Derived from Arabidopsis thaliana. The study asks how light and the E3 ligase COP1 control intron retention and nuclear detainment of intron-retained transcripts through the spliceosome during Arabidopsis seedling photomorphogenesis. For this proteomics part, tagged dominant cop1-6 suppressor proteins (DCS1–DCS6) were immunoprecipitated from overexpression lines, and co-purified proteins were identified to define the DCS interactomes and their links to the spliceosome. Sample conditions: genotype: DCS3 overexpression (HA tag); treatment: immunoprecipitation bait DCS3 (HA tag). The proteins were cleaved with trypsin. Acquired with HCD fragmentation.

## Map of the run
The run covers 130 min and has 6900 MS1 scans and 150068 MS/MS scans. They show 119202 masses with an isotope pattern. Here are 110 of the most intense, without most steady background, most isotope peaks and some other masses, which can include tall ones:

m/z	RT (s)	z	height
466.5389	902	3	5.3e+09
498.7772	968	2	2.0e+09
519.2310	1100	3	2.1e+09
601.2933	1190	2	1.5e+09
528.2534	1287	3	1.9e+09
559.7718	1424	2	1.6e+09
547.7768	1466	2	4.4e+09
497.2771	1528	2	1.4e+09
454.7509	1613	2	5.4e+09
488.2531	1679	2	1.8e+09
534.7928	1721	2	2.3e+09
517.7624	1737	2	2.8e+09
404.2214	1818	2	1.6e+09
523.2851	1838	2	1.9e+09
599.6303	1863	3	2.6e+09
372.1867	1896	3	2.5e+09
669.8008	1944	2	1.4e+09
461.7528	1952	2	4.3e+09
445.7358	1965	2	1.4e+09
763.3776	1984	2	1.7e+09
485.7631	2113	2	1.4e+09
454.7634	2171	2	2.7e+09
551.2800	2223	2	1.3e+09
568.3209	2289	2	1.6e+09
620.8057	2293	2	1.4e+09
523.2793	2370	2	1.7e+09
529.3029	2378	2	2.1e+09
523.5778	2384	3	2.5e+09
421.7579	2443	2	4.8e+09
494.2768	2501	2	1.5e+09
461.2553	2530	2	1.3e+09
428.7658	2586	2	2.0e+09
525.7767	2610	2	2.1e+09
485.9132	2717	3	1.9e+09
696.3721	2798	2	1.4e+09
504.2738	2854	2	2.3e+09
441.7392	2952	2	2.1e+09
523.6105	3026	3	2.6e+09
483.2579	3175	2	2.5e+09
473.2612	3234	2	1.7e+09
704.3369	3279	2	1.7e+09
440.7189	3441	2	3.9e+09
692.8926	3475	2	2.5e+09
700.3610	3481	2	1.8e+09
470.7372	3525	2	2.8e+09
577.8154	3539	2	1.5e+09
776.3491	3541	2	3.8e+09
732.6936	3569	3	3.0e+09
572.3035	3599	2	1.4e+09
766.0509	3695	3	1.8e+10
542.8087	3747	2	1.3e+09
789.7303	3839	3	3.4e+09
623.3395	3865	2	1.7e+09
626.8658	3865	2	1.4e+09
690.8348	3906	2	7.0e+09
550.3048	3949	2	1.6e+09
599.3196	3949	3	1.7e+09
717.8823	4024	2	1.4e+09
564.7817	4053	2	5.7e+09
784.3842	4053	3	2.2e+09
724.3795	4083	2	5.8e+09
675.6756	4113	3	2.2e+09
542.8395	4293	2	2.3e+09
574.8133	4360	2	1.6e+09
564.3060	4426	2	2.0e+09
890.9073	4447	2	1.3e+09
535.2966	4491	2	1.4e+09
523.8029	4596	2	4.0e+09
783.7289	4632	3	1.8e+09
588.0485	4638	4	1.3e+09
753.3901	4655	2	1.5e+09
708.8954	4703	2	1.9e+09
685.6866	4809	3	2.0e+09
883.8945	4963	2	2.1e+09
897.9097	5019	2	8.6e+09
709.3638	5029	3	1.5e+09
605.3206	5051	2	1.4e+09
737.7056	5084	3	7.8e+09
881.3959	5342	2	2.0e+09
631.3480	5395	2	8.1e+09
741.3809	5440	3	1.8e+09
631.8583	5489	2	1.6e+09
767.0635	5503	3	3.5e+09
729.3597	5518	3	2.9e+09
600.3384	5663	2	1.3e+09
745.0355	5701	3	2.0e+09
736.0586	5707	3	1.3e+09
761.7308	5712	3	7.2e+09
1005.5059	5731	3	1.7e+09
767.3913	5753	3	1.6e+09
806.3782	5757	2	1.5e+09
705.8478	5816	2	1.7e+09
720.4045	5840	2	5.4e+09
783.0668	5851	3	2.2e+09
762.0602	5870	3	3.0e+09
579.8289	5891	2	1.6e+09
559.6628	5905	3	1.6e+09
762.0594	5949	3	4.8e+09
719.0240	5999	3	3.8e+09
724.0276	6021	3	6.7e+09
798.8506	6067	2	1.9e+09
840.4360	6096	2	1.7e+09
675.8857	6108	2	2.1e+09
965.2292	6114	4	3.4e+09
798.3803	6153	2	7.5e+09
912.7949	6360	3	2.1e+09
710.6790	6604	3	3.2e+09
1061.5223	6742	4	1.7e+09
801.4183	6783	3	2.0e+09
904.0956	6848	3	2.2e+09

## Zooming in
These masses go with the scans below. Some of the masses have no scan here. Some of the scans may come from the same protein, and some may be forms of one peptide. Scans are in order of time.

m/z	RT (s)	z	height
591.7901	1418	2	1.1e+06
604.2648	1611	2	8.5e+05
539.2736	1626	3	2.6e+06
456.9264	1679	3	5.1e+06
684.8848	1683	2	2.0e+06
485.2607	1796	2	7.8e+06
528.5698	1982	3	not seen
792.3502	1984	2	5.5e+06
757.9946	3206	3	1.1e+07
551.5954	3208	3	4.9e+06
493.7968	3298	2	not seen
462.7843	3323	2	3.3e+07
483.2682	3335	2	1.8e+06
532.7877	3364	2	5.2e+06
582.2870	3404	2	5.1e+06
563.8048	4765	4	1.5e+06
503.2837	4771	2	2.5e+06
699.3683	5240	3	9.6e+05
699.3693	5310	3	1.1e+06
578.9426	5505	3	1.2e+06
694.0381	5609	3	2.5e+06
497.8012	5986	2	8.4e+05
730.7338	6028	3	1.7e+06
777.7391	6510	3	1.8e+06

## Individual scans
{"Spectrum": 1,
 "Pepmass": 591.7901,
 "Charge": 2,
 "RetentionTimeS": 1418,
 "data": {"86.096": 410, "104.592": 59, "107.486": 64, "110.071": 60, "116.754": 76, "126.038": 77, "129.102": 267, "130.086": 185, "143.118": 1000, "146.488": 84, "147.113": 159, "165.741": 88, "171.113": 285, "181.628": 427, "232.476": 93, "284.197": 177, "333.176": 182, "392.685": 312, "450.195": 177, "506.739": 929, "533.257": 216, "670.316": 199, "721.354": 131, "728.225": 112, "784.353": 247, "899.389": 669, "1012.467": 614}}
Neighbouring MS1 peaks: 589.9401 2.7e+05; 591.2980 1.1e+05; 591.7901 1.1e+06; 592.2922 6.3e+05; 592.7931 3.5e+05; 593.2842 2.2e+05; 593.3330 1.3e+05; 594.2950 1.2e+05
Fragment matches:
147.11	y(1) +K
333.18	y(3) +GE
533.26	y(5) +AE
670.32	y(6) +H
784.35	y(7) +N
392.69	y(7)++
899.39	y(8) +D
450.20	y(8)++
1012.47	y(9) +L
506.74	y(9)++
171.11	b(2) +GI
284.20	b(3) +L
721.35	b(7)
129.10	y(1)-H2O
130.09	y(1)-NH3
143.12	a(2)
86.10	imm(L/I)
110.07	imm(H)
Peptide matches:
1) GILDNHAEGEK | high

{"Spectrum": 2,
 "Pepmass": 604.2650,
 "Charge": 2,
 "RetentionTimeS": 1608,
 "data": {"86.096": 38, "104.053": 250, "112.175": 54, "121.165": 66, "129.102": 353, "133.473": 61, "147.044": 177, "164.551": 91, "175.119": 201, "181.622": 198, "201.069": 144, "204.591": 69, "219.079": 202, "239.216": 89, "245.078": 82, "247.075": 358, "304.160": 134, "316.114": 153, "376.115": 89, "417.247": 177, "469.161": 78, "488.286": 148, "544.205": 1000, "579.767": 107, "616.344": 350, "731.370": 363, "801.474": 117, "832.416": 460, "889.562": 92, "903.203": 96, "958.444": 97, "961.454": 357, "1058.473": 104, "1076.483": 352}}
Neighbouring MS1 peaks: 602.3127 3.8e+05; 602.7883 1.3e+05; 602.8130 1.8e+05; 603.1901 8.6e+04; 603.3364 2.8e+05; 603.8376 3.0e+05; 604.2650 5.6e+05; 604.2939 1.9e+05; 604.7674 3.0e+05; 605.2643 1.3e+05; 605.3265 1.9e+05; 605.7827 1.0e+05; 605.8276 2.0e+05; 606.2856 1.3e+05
Fragment matches:
175.12	y(1) +R
304.16	y(2) +E
417.25	y(3) +I
488.29	y(4) +A
616.34	y(5) +Q
731.37	y(6) +D
832.42	y(7) +T
961.45	y(8) +E
1076.48	y(9) +D
247.08	b(2) +MD
376.12	b(3) +E
1058.47	y(9)-H2O
219.08	a(2)
245.08	internal-DE
86.10	imm(L/I)
104.05	imm(M)
Peptide matches:
1) MDETDQAIER | high

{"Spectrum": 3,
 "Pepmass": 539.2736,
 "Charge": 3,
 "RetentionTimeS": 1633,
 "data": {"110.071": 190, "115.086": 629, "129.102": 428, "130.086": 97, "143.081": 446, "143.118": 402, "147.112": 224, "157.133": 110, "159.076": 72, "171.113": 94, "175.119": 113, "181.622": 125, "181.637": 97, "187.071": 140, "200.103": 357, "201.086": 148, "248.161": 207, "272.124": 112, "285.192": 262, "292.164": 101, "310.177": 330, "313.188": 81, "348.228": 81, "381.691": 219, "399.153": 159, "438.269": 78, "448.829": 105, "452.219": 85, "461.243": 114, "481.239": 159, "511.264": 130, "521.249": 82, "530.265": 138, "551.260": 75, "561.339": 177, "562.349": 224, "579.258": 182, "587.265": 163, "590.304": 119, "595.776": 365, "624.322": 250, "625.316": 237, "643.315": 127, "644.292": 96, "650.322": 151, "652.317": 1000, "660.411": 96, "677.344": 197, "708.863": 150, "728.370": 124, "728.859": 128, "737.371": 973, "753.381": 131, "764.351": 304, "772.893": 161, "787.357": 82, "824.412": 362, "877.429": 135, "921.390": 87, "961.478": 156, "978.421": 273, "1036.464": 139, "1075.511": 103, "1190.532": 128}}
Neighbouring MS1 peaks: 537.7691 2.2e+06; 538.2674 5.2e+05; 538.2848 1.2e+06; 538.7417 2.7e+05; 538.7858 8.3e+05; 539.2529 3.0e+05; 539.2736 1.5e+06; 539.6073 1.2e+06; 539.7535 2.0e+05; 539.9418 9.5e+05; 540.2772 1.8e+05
Fragment matches:
147.11	y(1) +K
310.18	y(2) +Y
438.27	y(3) +K
753.38	y(6) +EGE
824.41	y(7) +A
961.48	y(8) +H
481.24	y(8)++
1075.51	y(9) +N
1190.53	y(10) +D
595.78	y(10)++
652.32	y(11)++ +L
708.86	y(12)++ +I
737.37	y(13)++ +G
772.89	y(14)++ +A
143.08	b(2) +AA
200.10	b(3) +G
313.19	b(4) +I
129.10	y(1)-H2O
130.09	y(1)-NH3
292.16	y(2)-H2O
587.27	y(10)-NH3++
643.32	y(11)-H2O++
728.37	y(13)-H2O++
728.86	y(13)-NH3++
115.09	a(2)
285.19	a(4)
143.12	internal-GI-CO
159.08	internal-EG-CO
171.11	internal-GI
187.07	internal-EG
201.09	internal-AE
110.07	imm(H)
Peptide matches:
1) AAGILDNHAEGEKYK | high

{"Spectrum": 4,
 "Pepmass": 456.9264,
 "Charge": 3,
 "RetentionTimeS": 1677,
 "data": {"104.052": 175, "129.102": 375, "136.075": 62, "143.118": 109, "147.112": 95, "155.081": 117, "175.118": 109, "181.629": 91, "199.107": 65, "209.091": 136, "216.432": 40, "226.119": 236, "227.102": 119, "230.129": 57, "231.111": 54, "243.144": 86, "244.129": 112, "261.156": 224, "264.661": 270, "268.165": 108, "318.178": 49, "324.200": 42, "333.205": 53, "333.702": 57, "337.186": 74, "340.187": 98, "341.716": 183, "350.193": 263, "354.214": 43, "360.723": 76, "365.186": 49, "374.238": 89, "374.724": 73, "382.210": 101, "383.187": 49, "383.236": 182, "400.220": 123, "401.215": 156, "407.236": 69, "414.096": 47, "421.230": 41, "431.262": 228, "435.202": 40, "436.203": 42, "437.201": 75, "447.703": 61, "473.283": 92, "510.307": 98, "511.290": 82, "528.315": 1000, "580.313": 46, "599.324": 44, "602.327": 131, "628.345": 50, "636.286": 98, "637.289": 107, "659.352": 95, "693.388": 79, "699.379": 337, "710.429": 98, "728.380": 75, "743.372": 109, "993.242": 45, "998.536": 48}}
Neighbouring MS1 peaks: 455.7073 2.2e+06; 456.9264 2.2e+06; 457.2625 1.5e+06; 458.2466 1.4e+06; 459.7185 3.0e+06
Fragment matches:
147.11	y(1) +K
261.16	y(2) +N
374.24	y(3) +L
431.26	y(4) +G
528.32	y(5) +P
264.66	y(5)++
659.35	y(6) +M
998.54	y(9) +PEI
243.14	b(2) +NK
710.43	b(6)
421.23	b(7)++ +M
129.10	y(1)-H2O
244.13	y(2)-NH3
511.29	y(5)-NH3
226.12	b(2)-NH3
354.21	b(3)-NH3
580.31	b(5)-NH3
693.39	b(6)-NH3
268.17	internal-PGL
340.19	internal-PEI
382.21	internal-PGLN
104.05	imm(M)
Peptide matches:
1) NKKPEIMPGLNK | high

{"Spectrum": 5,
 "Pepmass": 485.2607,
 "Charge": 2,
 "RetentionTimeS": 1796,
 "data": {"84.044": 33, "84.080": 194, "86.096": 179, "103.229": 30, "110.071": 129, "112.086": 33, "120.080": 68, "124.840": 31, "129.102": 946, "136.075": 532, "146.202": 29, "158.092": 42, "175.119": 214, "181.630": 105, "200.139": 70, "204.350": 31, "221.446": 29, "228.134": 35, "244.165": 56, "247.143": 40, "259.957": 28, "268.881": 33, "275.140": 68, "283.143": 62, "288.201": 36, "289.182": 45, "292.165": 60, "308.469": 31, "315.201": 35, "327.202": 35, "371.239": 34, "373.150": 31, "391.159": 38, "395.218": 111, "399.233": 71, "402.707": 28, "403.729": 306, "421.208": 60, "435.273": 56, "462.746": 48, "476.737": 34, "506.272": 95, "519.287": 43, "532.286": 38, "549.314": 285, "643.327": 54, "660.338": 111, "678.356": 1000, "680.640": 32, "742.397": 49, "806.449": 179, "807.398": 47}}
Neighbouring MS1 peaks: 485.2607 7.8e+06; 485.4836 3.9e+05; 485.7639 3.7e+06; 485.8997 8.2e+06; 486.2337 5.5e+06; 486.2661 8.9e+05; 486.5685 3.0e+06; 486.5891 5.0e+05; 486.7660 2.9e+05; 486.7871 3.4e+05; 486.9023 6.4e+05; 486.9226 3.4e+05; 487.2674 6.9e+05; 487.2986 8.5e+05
Fragment matches:
175.12	y(1) +R
288.20	y(2) +L
435.27	y(3) +F
549.31	y(4) +N
678.36	y(5) +E
806.45	y(6) +K
403.73	y(6)++
292.17	b(2) +YK
421.21	b(3) +E
158.09	y(1)-NH3
532.29	y(4)-NH3
395.22	y(6)-NH3++
275.14	b(2)-NH3
373.15	internal-ENF-H2O
391.16	internal-ENF
84.04	imm(E-H2O)
84.08	imm(K-NH3)
86.10	imm(L/I)
112.09	imm(R-NH3)
120.08	imm(F)
136.08	imm(Y)
Peptide matches:
1) YKENFLR | high

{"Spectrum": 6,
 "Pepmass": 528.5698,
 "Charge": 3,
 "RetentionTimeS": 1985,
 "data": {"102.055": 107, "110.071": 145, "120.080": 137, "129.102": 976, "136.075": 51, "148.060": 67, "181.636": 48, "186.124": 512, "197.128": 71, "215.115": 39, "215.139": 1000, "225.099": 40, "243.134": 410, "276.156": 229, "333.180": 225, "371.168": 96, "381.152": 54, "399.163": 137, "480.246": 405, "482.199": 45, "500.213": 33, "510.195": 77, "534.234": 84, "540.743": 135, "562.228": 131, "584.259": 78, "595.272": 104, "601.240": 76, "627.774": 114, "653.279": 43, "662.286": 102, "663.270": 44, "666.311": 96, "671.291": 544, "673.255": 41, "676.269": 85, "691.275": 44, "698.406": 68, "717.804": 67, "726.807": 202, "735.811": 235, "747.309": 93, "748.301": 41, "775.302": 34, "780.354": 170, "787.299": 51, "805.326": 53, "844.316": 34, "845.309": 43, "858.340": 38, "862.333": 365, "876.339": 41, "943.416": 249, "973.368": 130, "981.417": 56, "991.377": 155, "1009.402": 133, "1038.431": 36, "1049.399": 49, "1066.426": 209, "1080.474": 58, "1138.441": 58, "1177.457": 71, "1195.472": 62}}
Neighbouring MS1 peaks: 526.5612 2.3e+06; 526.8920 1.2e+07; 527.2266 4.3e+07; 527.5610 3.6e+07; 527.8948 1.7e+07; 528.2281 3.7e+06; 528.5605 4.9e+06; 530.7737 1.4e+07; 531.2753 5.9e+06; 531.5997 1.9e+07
Fragment matches:
148.06	y(1) +E
276.16	y(2) +K
333.18	y(3) +G
480.25	y(4) +F
595.27	y(5) +D
666.31	y(6) +A
780.35	y(7) +N
943.42	y(8) +Y
1080.47	y(9) +H
540.74	y(9)++
584.26	y(10)++ +S
627.77	y(11)++ +S
671.29	y(12)++ +S
735.81	y(13)++ +E
243.13	b(2) +LE
662.29	y(12)-H2O++
726.81	y(13)-H2O++
215.14	a(2)
186.12	internal-GK
225.10	internal-SH
399.16	internal-SSSH
102.06	imm(E)
110.07	imm(H)
120.08	imm(F)
136.08	imm(Y)
Peptide matches:
1) LESSSHYNADFGKE | high

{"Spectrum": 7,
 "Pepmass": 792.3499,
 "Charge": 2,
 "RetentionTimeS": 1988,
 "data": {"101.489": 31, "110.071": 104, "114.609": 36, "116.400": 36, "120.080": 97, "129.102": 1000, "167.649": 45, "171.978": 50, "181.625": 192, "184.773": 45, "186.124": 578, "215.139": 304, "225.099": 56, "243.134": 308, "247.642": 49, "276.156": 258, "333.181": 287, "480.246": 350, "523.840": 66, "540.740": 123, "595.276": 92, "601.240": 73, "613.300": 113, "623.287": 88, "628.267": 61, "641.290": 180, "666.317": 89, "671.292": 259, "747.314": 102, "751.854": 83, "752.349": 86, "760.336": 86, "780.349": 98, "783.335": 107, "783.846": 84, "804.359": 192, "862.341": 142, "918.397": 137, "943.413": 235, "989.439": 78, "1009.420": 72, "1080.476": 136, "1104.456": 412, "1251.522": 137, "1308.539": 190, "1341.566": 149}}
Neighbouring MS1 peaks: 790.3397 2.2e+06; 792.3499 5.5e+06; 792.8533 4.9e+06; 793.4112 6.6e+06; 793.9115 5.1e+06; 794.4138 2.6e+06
The same neutral mass as scan 6, at another charge and at about the same time. The peaks in common include scan 6's y(4), y(5), y(6), y(7), y(8), y(9), y(9)++ and y(12)++.
Fragment matches:
276.16	y(2) +KE
333.18	y(3) +G
480.25	y(4) +F
595.28	y(5) +D
666.32	y(6) +A
780.35	y(7) +N
943.41	y(8) +Y
1080.48	y(9) +H
540.74	y(9)++
1341.57	y(12) +SSS
671.29	y(12)++
243.13	b(2) +LE
641.29	b(6)
804.36	b(7) +Y
918.40	b(8) +N
989.44	b(9) +A
1104.46	b(10) +D
1251.52	b(11) +F
1308.54	b(12) +G
623.29	b(6)-H2O
215.14	a(2)
783.34	parent-H2O++
783.85	parent-NH3++
186.12	internal-GK
225.10	internal-SH
110.07	imm(H)
120.08	imm(F)
Peptide matches:
1) LESSSHYNADFGKE | high

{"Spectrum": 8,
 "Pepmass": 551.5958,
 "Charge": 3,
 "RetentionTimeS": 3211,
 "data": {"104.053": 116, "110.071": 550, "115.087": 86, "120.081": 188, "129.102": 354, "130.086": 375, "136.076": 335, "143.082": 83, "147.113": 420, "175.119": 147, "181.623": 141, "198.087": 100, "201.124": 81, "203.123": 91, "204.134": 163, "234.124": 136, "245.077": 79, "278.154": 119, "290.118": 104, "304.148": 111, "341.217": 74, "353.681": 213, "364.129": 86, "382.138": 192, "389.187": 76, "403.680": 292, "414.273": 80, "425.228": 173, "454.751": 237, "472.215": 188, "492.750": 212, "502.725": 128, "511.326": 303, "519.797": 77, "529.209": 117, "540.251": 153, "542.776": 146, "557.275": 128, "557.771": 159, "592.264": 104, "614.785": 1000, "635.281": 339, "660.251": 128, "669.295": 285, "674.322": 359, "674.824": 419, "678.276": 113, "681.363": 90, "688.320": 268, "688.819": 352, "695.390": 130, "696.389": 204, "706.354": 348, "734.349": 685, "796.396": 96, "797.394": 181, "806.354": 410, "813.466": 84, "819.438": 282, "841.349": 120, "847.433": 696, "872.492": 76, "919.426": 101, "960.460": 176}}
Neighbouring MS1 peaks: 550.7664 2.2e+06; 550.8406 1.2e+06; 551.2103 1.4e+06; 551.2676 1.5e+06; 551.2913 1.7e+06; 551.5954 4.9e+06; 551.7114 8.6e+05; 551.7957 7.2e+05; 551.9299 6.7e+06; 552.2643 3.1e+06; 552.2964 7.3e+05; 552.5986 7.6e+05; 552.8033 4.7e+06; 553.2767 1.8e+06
Fragment matches:
147.11	y(1) +K
278.15	y(2) +M
425.23	y(3) +F
540.25	y(4) +D
669.30	y(5) +E
806.35	y(6) +H
403.68	y(6)++
472.22	b(4)
635.28	b(5) +Y
734.35	b(6) +V
847.43	b(7) +I
492.75	b(8)++ +H
557.28	b(9)++ +E
614.79	b(10)++ +D
688.32	b(11)++ +F
129.10	y(1)-H2O
130.09	y(1)-NH3
706.35	a(6)
819.44	a(7)
245.08	internal-ED
364.13	internal-HED-H2O
382.14	internal-HED
529.21	internal-HEDF
104.05	imm(M)
110.07	imm(H)
120.08	imm(F)
136.08	imm(Y)
557.77	b(9)++ isotope
688.82	b(11)++ isotope
Peptide matches:
1) AERDYVIHEDFMK | high

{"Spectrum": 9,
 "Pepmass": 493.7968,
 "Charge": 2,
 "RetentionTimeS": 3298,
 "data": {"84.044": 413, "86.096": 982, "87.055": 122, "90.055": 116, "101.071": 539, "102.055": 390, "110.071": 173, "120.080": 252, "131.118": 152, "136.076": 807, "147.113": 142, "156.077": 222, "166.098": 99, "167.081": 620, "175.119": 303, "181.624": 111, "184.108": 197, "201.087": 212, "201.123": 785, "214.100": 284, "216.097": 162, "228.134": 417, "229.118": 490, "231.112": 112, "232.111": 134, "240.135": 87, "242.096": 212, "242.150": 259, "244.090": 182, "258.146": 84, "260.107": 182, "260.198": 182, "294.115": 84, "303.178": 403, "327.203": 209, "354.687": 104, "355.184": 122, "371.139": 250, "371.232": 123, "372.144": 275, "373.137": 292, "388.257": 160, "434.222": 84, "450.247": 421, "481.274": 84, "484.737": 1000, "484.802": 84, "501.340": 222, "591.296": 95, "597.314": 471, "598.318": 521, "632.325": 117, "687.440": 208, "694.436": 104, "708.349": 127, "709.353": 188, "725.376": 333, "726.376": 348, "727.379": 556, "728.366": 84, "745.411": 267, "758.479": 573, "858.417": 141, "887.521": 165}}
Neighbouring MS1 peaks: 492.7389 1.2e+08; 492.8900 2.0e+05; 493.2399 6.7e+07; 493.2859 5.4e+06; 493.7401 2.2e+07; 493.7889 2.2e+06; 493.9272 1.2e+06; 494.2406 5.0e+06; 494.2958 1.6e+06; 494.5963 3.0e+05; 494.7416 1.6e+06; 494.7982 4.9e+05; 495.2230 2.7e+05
Fragment matches:
147.11	y(1) +K
260.20	y(2) +L
388.26	y(3) +Q
501.34	y(4) +L
687.44	y(6) +SV
758.48	y(7) +A
887.52	y(8) +E
229.12	b(2) +VE
371.23	y(3)-NH3
201.12	a(2)
240.14	internal-ASV-H2O
258.15	internal-ASV
84.04	imm(E-H2O)
86.10	imm(L/I)
101.07	imm(Q)
102.06	imm(E)
Peptide matches:
1) VEASVLQLK | high

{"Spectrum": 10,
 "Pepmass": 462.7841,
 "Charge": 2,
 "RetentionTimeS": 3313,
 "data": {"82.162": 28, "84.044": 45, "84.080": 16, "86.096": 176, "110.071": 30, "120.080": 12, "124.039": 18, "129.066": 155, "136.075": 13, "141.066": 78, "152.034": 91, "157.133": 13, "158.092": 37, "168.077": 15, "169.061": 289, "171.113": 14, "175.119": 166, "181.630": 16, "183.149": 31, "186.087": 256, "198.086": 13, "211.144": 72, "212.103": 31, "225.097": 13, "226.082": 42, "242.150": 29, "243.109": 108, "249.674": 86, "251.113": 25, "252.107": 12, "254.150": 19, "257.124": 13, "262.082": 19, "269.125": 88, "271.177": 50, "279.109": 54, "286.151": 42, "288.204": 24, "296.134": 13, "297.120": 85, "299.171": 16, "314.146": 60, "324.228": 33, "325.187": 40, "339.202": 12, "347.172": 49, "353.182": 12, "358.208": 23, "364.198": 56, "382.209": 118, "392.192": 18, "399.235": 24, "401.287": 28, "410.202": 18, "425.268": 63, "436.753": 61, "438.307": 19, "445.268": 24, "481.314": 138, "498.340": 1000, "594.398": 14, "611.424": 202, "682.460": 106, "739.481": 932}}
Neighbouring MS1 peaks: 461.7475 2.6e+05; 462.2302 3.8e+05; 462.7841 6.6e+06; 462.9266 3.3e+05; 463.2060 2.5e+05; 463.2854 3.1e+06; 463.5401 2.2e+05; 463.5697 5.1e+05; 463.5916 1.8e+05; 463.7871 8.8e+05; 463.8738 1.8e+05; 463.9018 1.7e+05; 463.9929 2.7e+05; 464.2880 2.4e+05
Fragment matches:
175.12	y(1) +R
288.20	y(2) +I
401.29	y(3) +L
498.34	y(4) +P
249.67	y(4)++
611.42	y(5) +I
682.46	y(6) +A
739.48	y(7) +G
186.09	b(2) +GQ
243.11	b(3) +G
314.15	b(4) +A
271.18	y(2)-NH3
481.31	y(4)-NH3
594.40	y(5)-NH3
168.08	b(2)-H2O
169.06	b(2)-NH3
225.10	b(3)-H2O
226.08	b(3)-NH3
296.13	b(4)-H2O
297.12	b(4)-NH3
410.20	b(5)-NH3
158.09	a(2)
286.15	a(4)
129.07	internal-GA
183.15	internal-IP-CO
211.14	internal-IP
242.15	internal-GAI
257.12	internal-QGA
324.23	internal-IPL
339.20	internal-GAIP
84.04	imm(Q-NH3)
86.10	imm(L/I)
Peptide matches:
1) GQGAIPLIR | high

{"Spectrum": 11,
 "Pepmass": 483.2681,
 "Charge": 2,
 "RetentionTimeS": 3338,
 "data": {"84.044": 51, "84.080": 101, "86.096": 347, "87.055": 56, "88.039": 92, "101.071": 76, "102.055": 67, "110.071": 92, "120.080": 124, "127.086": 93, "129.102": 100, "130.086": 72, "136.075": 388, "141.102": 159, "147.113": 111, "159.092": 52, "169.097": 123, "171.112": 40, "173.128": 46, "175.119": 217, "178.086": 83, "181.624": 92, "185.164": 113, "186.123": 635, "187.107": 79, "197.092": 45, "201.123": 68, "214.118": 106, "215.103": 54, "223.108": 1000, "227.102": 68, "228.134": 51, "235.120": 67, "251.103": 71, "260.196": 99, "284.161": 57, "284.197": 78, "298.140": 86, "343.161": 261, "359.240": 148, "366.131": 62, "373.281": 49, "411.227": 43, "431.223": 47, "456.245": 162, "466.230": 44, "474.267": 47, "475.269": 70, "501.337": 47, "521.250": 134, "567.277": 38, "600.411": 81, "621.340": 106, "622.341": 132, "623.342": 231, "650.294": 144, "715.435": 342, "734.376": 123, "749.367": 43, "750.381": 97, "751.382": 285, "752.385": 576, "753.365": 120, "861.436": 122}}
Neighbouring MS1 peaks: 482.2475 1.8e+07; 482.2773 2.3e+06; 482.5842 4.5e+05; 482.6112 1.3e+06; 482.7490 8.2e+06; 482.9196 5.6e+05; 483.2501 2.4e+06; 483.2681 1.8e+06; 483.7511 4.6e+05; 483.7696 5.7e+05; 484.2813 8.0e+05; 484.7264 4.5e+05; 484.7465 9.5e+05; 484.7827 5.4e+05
Fragment matches:
147.11	y(1) +K
260.20	y(2) +I
373.28	y(3) +L
501.34	y(4) +Q
600.41	y(5) +V
715.44	y(6) +D
251.10	b(2) +SY
366.13	b(3) +D
129.10	y(1)-H2O
130.09	y(1)-NH3
223.11	a(2)
474.27	parent-H2O++
343.16	internal-DVQ
456.25	internal-DVQL
84.04	imm(Q-NH3)
84.08	imm(K-NH3)
86.10	imm(L/I)
88.04	imm(D)
101.07	imm(Q)
136.08	imm(Y)
Peptide matches:
1) SYDVQLIK | high

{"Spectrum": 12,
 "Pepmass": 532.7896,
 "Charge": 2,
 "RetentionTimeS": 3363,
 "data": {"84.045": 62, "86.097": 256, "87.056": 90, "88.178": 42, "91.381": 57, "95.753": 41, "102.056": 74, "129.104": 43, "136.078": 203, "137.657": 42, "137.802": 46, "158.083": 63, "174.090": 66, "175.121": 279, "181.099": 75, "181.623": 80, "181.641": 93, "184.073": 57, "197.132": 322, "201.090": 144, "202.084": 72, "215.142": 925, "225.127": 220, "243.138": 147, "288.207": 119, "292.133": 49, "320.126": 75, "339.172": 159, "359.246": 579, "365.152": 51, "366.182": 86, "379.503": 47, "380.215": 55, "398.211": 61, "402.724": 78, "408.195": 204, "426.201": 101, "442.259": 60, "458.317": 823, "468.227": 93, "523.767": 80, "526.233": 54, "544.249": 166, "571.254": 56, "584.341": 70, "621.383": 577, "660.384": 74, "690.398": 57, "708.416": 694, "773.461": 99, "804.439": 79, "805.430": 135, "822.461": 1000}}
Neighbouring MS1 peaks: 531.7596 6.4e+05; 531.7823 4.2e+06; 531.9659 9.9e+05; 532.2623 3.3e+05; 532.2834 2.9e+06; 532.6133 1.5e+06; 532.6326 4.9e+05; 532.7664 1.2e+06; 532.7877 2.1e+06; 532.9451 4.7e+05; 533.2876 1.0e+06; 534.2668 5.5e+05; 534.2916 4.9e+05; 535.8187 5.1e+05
Fragment matches:
175.12	y(1) +R
288.21	y(2) +L
359.25	y(3) +A
458.32	y(4) +V
621.38	y(5) +Y
708.42	y(6) +S
822.46	y(7) +N
243.14	b(2) +EL
690.40	y(6)-H2O
805.43	y(7)-NH3
402.72	y(7)-H2O++
225.13	b(2)-H2O
339.17	b(3)-H2O
426.20	b(4)-H2O
102.06	a(1)
215.14	a(2)
174.09	internal-NS-CO
184.07	internal-NS-H2O
202.08	internal-NS
365.15	internal-NSY
84.05	imm(E-H2O)
86.10	imm(L/I)
87.06	imm(N)
136.08	imm(Y)
Peptide matches:
1) ELNSYVALR | high

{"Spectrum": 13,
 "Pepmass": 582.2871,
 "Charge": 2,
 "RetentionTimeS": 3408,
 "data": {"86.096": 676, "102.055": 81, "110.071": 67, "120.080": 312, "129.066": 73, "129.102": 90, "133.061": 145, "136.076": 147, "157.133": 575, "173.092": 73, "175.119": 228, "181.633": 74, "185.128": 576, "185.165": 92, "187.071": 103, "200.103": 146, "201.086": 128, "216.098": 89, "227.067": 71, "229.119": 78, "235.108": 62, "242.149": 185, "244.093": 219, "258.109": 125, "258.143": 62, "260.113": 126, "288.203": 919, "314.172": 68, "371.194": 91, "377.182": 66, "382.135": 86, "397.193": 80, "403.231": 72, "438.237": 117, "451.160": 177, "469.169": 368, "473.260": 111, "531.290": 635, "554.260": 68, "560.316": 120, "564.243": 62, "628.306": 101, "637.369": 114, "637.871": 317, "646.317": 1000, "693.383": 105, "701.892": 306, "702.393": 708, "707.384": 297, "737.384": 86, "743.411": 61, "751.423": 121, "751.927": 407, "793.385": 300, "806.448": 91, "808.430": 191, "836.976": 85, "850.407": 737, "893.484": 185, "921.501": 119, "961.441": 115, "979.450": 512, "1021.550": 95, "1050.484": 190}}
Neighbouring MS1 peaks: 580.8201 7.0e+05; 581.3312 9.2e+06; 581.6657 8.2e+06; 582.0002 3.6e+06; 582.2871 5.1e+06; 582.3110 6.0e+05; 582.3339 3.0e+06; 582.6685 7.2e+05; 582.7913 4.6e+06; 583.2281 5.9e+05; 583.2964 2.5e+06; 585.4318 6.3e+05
Fragment matches:
175.12	y(1) +R
288.20	y(2) +L
403.23	y(3) +D
531.29	y(5) +GA
646.32	y(6) +N[+0.9840]
793.39	y(7) +F
397.19	y(7)++
850.41	y(8) +G
979.45	y(9) +E
1050.48	y(10) +A
185.13	b(2) +LA
314.17	b(3) +E
371.19	b(4) +G
628.31	y(6)-H2O
961.44	y(9)-H2O
157.13	a(2)
129.07	internal-GA
173.09	internal-AE-CO
187.07	internal-EG
201.09	internal-AE
229.12	internal-DL
244.09	internal-N[+0.9840]GA
258.11	internal-AEG
86.10	imm(L/I)
102.06	imm(E)
120.08	imm(F)
Peptide matches:
1) LAEGFN[+0.9840]GADLR | high

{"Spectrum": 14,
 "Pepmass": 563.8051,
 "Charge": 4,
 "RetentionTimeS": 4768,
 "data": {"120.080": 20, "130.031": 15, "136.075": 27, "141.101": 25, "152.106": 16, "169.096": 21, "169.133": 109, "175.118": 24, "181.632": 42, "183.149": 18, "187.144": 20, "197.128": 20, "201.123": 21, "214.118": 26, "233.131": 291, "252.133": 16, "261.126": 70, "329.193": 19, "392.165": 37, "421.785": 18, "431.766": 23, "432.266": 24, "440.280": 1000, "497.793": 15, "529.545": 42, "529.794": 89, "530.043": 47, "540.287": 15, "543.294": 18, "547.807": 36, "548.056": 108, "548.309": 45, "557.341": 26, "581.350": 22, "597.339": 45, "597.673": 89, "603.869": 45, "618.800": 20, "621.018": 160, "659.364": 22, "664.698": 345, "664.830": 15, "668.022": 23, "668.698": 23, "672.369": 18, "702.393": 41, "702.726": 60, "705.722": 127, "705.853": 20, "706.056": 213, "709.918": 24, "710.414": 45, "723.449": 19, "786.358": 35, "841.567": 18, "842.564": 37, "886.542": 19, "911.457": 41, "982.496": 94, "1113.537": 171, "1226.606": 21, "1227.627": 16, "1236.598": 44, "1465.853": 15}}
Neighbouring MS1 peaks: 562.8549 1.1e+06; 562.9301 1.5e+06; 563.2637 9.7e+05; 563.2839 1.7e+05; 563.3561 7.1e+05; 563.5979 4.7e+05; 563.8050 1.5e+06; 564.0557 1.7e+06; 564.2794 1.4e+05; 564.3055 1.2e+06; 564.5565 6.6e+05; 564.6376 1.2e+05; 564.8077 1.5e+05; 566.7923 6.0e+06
Fragment matches:
175.12	y(1) +R
329.19	y(3) +PG
440.28	y(8)++
497.79	y(9)++ +D
603.87	y(11)++ +VL
597.34	y(16)+++
621.02	y(17)+++ +A
664.70	y(18)+++ +M
702.39	y(19)+++ +I
261.13	b(2) +M[+15.9949]I
392.17	b(3) +M
581.35	y(5)-NH3
431.77	y(8)-NH3++
197.13	b(2)-CH4SO
233.13	a(2)
547.81	parent-CH4SO++++
141.10	internal-PA-CO
169.10	internal-PA
432.27	y(8)-NH3++ isotope
597.67	y(16)+++ isotope
702.73	y(19)+++ isotope
Peptide matches:
1) M[+15.9949]IMATNRPDVLDPALLRPGR | high

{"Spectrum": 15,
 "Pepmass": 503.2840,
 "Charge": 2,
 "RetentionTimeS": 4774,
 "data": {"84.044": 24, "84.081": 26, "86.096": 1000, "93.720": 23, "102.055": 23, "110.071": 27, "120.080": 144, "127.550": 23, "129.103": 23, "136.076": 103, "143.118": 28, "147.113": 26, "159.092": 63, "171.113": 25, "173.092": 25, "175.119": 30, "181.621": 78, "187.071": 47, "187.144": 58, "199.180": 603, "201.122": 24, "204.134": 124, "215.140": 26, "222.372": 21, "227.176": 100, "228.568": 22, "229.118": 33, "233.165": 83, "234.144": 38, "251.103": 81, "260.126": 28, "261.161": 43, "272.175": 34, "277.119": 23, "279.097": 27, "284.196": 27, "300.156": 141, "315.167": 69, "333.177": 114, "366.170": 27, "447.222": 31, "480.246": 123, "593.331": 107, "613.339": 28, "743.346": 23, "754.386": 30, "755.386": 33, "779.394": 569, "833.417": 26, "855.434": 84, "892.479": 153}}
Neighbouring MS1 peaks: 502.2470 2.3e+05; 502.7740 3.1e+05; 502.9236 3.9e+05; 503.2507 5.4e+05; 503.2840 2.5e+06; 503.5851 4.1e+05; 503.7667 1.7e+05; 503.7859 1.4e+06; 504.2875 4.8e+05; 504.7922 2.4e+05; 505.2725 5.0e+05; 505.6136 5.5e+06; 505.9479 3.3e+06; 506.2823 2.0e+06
Fragment matches:
147.11	y(1) +K
204.13	y(2) +G
333.18	y(3) +E
480.25	y(4) +F
593.33	y(5) +L
779.39	y(7) +GE
892.48	y(8) +L
227.18	b(2) +LL
284.20	b(3) +G
129.10	y(1)-H2O
315.17	y(3)-H2O
199.18	a(2)
143.12	internal-LG-CO
171.11	internal-LG
187.07	internal-GE
233.17	internal-LF-CO
261.16	internal-LF
277.12	internal-FE
300.16	internal-LGE
447.22	internal-GELF
84.04	imm(E-H2O)
84.08	imm(K-NH3)
86.10	imm(L/I)
102.06	imm(E)
120.08	imm(F)
Peptide matches:
1) LLGELFEGK | high

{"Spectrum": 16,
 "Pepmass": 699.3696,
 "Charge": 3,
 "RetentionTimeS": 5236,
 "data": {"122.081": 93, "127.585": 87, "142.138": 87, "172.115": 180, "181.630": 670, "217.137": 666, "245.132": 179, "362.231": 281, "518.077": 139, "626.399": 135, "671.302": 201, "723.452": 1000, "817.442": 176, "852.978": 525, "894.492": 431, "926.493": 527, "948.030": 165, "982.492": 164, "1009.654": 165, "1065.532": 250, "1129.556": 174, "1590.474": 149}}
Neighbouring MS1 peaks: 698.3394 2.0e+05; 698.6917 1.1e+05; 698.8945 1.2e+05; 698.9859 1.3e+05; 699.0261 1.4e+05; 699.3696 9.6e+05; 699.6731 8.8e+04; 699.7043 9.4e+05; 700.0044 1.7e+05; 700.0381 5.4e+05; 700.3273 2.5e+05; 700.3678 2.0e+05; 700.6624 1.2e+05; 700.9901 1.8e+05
Fragment matches:
626.40	y(6)
723.45	y(7) +P
362.23	y(7)++
852.98	y(16)++
926.49	y(17)++ +M[+15.9949]
245.13	b(2) +MI
894.49	y(17)-CH4SO++
217.14	a(2)
Peptide matches:
1) MIM[+15.9949]ATNRPDVLDPALLRPG | fairly high

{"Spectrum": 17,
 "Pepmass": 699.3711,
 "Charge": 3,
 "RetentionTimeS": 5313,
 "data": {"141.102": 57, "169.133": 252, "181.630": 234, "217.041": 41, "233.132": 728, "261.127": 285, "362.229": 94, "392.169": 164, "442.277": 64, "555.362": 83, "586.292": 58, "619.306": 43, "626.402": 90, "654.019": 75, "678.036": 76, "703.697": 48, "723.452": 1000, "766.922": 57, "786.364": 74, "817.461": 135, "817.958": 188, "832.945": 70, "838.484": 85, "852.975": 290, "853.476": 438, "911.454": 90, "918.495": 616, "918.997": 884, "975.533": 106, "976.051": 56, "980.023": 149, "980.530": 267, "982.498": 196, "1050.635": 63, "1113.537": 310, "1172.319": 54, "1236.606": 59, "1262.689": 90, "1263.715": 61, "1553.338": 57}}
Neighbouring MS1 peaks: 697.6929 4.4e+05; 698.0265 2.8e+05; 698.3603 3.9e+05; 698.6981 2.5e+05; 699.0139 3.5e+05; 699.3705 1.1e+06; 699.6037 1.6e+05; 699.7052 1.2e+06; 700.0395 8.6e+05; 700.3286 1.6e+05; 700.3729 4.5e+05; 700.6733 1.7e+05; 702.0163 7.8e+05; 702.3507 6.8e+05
The same precursor as scan 16. A modification may sit on another residue here, which would move the fragments between the two sites. Shared peaks include scan 16's y(6), y(7), y(7)++ and y(16)++.
Fragment matches:
442.28	y(4)
555.36	y(5) +L
626.40	y(6) +A
723.45	y(7) +P
362.23	y(7)++
838.48	y(8) +D
1050.64	y(10) +VL
766.92	y(14)++
817.46	y(15)++ +T
852.98	y(16)++ +A
918.50	y(17)++ +M
261.13	b(2) +M[+15.9949]I
392.17	b(3) +M
233.13	a(2)
678.04	parent-CH4SO+++
817.96	y(15)++ isotope
853.48	y(16)++ isotope
919.00	y(17)++ isotope
Peptide matches:
1) M[+15.9949]IMATNRPDVLDPALLRPG | high

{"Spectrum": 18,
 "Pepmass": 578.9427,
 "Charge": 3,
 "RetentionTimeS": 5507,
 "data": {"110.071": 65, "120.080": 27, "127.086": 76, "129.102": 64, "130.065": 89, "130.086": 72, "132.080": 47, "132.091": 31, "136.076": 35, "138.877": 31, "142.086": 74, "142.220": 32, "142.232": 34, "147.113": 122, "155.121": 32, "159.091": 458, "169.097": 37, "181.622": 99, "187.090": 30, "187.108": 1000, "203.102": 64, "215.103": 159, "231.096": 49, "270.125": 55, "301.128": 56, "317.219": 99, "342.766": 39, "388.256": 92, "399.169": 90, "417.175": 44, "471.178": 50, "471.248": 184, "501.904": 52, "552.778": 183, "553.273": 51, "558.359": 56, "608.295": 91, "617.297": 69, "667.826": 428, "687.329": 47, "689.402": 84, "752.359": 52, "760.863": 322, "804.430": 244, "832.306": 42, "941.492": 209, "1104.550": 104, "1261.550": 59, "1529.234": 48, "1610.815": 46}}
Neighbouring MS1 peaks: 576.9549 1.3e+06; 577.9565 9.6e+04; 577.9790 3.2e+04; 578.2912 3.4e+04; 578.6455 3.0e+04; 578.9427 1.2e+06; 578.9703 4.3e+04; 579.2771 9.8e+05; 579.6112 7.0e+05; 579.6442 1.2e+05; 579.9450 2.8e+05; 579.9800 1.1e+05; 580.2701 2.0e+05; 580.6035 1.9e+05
Fragment matches:
147.11	y(1) +K
317.22	y(3) +GI
388.26	y(4) +A
558.36	y(6) +GI
689.40	y(7) +M
804.43	y(8) +D
941.49	y(9) +H
471.25	y(9)++
1104.55	y(10) +Y
552.78	y(10)++
617.30	y(11)++ +E
667.83	y(12)++ +T
760.86	y(13)++ +W
215.10	b(2) +DV
129.10	y(1)-H2O
130.09	y(1)-NH3
608.30	y(11)-H2O++
187.11	a(2)
203.10	internal-TE-CO
231.10	internal-TE
301.13	internal-YH
399.17	internal-WTE-H2O
417.18	internal-WTE
110.07	imm(H)
136.08	imm(Y)
159.09	imm(W)
Peptide matches:
1) DVWTEYHDMGIAGIK | high

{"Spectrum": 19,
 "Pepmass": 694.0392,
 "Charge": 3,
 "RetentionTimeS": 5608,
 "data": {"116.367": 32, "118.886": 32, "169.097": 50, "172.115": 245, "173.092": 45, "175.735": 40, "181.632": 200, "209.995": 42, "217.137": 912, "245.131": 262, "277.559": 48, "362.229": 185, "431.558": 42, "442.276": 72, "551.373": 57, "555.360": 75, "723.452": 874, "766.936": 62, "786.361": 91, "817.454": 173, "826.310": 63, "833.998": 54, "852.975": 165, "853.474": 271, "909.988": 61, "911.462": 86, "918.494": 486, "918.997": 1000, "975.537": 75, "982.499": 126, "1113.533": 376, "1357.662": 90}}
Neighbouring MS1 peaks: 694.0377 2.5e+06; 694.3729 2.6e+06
Relative to scan 16, this peptide measures about 15.99 Da lighter. Recurring here: that scan's b(2), y(7), y(7)++ and y(16)++. Moved by the same mass, divided by the ion's charge: scan 16's y(17)++ to 918.49.
Fragment matches:
173.09	y(2) +PG
442.28	y(4) +LR
555.36	y(5) +L
723.45	y(7) +PA
362.23	y(7)++
766.94	y(14)++
817.45	y(15)++ +T
852.98	y(16)++ +A
918.49	y(17)++ +M
245.13	b(2) +MI
1357.66	b(12)
909.99	y(17)-NH3++
217.14	a(2)
169.10	internal-PA
853.47	y(16)++ isotope
919.00	y(17)++ isotope
Peptide matches:
1) MIMATNRPDVLDPALLRPG | fairly high

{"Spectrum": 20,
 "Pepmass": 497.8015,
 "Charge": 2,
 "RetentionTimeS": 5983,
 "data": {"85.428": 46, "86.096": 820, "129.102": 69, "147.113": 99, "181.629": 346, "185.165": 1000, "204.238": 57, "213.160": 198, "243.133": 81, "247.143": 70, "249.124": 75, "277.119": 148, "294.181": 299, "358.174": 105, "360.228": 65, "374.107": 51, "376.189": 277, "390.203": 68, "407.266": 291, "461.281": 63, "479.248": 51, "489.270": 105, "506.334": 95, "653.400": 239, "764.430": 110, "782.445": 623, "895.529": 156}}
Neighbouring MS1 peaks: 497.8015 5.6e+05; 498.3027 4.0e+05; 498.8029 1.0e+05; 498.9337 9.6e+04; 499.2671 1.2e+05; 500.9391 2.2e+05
Fragment matches:
147.11	y(1) +K
294.18	y(2) +F
407.27	y(3) +L
506.33	y(4) +V
653.40	y(5) +F
782.45	y(6) +E
895.53	y(7) +I
213.16	b(2) +VI
489.27	b(4) +EF
129.10	y(1)-H2O
764.43	y(6)-H2O
185.17	a(2)
243.13	internal-IE
247.14	internal-FV
249.12	internal-EF-CO
277.12	internal-EF
358.17	internal-EFV-H2O
360.23	internal-FVL
376.19	internal-EFV
390.20	internal-IEF
86.10	imm(L/I)
Peptide matches:
1) VIEFVLFK | high

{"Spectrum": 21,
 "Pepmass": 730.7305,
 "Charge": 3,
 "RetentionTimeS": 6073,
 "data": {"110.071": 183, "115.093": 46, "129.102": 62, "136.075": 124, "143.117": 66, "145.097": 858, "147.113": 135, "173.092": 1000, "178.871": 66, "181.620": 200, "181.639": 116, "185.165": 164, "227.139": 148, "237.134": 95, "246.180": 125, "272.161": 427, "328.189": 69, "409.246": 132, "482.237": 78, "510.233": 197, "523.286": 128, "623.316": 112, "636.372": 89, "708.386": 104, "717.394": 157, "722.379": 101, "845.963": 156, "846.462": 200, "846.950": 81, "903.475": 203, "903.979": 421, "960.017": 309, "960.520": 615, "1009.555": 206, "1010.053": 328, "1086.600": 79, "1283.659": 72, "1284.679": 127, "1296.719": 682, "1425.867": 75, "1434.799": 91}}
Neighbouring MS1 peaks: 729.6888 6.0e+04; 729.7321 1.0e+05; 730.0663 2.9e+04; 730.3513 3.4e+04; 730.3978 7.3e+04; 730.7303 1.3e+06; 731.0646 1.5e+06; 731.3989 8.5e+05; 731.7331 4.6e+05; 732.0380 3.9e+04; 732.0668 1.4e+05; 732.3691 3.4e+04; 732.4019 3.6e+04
Fragment matches:
147.11	y(1) +K
246.18	y(2) +V
409.25	y(3) +Y
523.29	y(4) +N
636.37	y(5) +I
1296.72	y(11)
717.39	y(12)++ +H
845.96	y(15)++ +GTV
903.48	y(16)++ +D
960.02	y(17)++ +L
1009.56	y(18)++ +V
173.09	b(2) +TA
272.16	b(3) +V
129.10	y(1)-H2O
708.39	y(12)-H2O++
145.10	a(2)
237.13	internal-VH
328.19	internal-VLD
110.07	imm(H)
136.08	imm(Y)
846.46	y(15)++ isotope
903.98	y(16)++ isotope
960.52	y(17)++ isotope
1010.05	y(18)++ isotope
Peptide matches:
1) TAVLDGTVHPLTSYVINYVK | high

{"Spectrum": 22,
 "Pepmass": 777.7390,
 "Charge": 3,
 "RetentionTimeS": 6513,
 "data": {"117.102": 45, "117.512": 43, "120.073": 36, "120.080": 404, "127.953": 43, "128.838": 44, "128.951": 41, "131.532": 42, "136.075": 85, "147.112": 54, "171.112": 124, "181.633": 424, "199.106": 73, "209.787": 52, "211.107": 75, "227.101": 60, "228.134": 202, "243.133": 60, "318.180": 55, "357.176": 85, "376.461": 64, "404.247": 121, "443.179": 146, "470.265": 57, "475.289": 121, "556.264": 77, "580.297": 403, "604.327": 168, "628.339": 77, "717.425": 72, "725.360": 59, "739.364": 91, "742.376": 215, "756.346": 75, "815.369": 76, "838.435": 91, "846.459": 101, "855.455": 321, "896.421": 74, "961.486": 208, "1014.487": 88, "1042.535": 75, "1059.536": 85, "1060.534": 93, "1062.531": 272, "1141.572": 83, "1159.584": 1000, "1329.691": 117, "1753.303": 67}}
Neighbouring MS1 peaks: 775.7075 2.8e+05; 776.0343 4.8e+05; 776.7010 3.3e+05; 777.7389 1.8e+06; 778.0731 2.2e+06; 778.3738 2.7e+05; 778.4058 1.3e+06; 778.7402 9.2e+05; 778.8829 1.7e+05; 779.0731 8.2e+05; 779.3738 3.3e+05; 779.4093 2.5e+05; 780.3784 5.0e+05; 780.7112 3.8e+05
Fragment matches:
147.11	y(1) +K
404.25	y(4) +SAV
475.29	y(5) +A
604.33	y(6) +E
717.43	y(7) +I
846.46	y(8) +E
961.49	y(9) +D
1062.53	y(10) +T
1159.58	y(11) +P
580.30	y(11)++
1329.69	y(13) +GL
228.13	b(2) +VQ
357.18	b(3) +E
470.27	b(4) +L
628.34	b(6) +TG
742.38	b(7) +N
855.46	b(8) +I
1059.54	b(10) +FG
1141.57	y(11)-H2O
211.11	b(2)-NH3
725.36	b(7)-NH3
838.44	b(8)-NH3
1042.54	b(10)-NH3
171.11	internal-GL
199.11	internal-PT
243.13	internal-EL
318.18	internal-IFG
443.18	internal-PTDE
556.26	internal-PTDEI
120.08	imm(F)
1060.53	b(10) isotope
Peptide matches:
1) VQELTGNIFGLPTDEIEASAVK | high

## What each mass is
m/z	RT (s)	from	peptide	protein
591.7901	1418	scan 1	GILDNHAEGEK	B12D protein (A0A178V7L9)
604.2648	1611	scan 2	MDETDQAIER	NPSN13 (or a close relative)
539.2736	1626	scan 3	AAGILDNHAEGEKYK	B12D protein (A0A178V7L9)
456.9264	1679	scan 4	NKKPEIMPGLNK	B12D protein (A0A178V7L9)
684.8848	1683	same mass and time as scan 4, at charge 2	NKKPEIMPGLNK	B12D protein (A0A178V7L9)
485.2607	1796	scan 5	YKENFLR	B12D protein (A0A178V7L9)
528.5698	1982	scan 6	LESSSHYNADFGKE	RPT4A (or a close relative)
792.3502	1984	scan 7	LESSSHYNADFGKE	RPT4A (or a close relative)
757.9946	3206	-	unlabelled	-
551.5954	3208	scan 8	AERDYVIHEDFMK	RPT4A (or a close relative)
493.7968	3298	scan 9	VEASVLQLK	NAA25
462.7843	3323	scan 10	GQGAIPLIR	ycf4
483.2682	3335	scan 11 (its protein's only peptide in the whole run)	SYDVQLIK	Uncharacterized protein (Q9LT18) (rests on one peptide)
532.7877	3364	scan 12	ELNSYVALR	NPSN13 (or a close relative)
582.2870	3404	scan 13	LAEGFN[+0.9840]GADLR	RPT4A
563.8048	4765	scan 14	M[+15.9949]IMATNRPDVLDPALLRPGR	RPT4A (or a close relative)
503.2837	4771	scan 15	LLGELFEGK	EXO70A1
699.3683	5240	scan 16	MIM[+15.9949]ATNRPDVLDPALLRPG	RPT4A (or a close relative)
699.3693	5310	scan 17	M[+15.9949]IMATNRPDVLDPALLRPG	RPT4A (or a close relative)
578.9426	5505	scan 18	DVWTEYHDMGIAGIK	PDAT1
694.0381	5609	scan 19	MIMATNRPDVLDPALLRPG	RPT4A (or a close relative)
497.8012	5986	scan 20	VIEFVLFK	NAA25
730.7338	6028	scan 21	TAVLDGTVHPLTSYVINYVK	EXO70A1
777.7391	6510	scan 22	VQELTGNIFGLPTDEIEASAVK	NAA25

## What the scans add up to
- Scans 1, 3, 4 and 5: 4 peptides of B12D protein (AXX17_At3g42170, A0A178V7L9). These scans cover residues 85-104 and 109-120 of its 127 residues.
- Scans 2 and 12: 2 peptides of Novel plant SNARE 13 (NPSN13, Q9LRP1). These scans cover residues 91-99 and 149-158 of its 269 residues. Each could also come from a close relative.
- Scans 6, 7, 8, 13, 14, 16, 17 and 19: 5 peptides of 26S proteasome regulatory subunit 10B homolog A (RPT4A, Q9SEI3). These scans cover residues 281-300, 340-350, 363-375 and 386-399 of its 399 residues. 4 of the peptides could also come from a close relative.
- Scans 9, 20 and 22: 3 peptides of N-terminal acetyltransferase B complex auxiliary subunit NAA25 (NAA25, F4KEY9). These scans cover residues 483-504, 656-663 and 677-685 of its 1065 residues.
- Scans 15 and 21: 2 peptides of Exocyst complex component EXO70A1 (EXO70A1, Q9LZD3). These scans cover residues 394-413 and 623-631 of its 638 residues.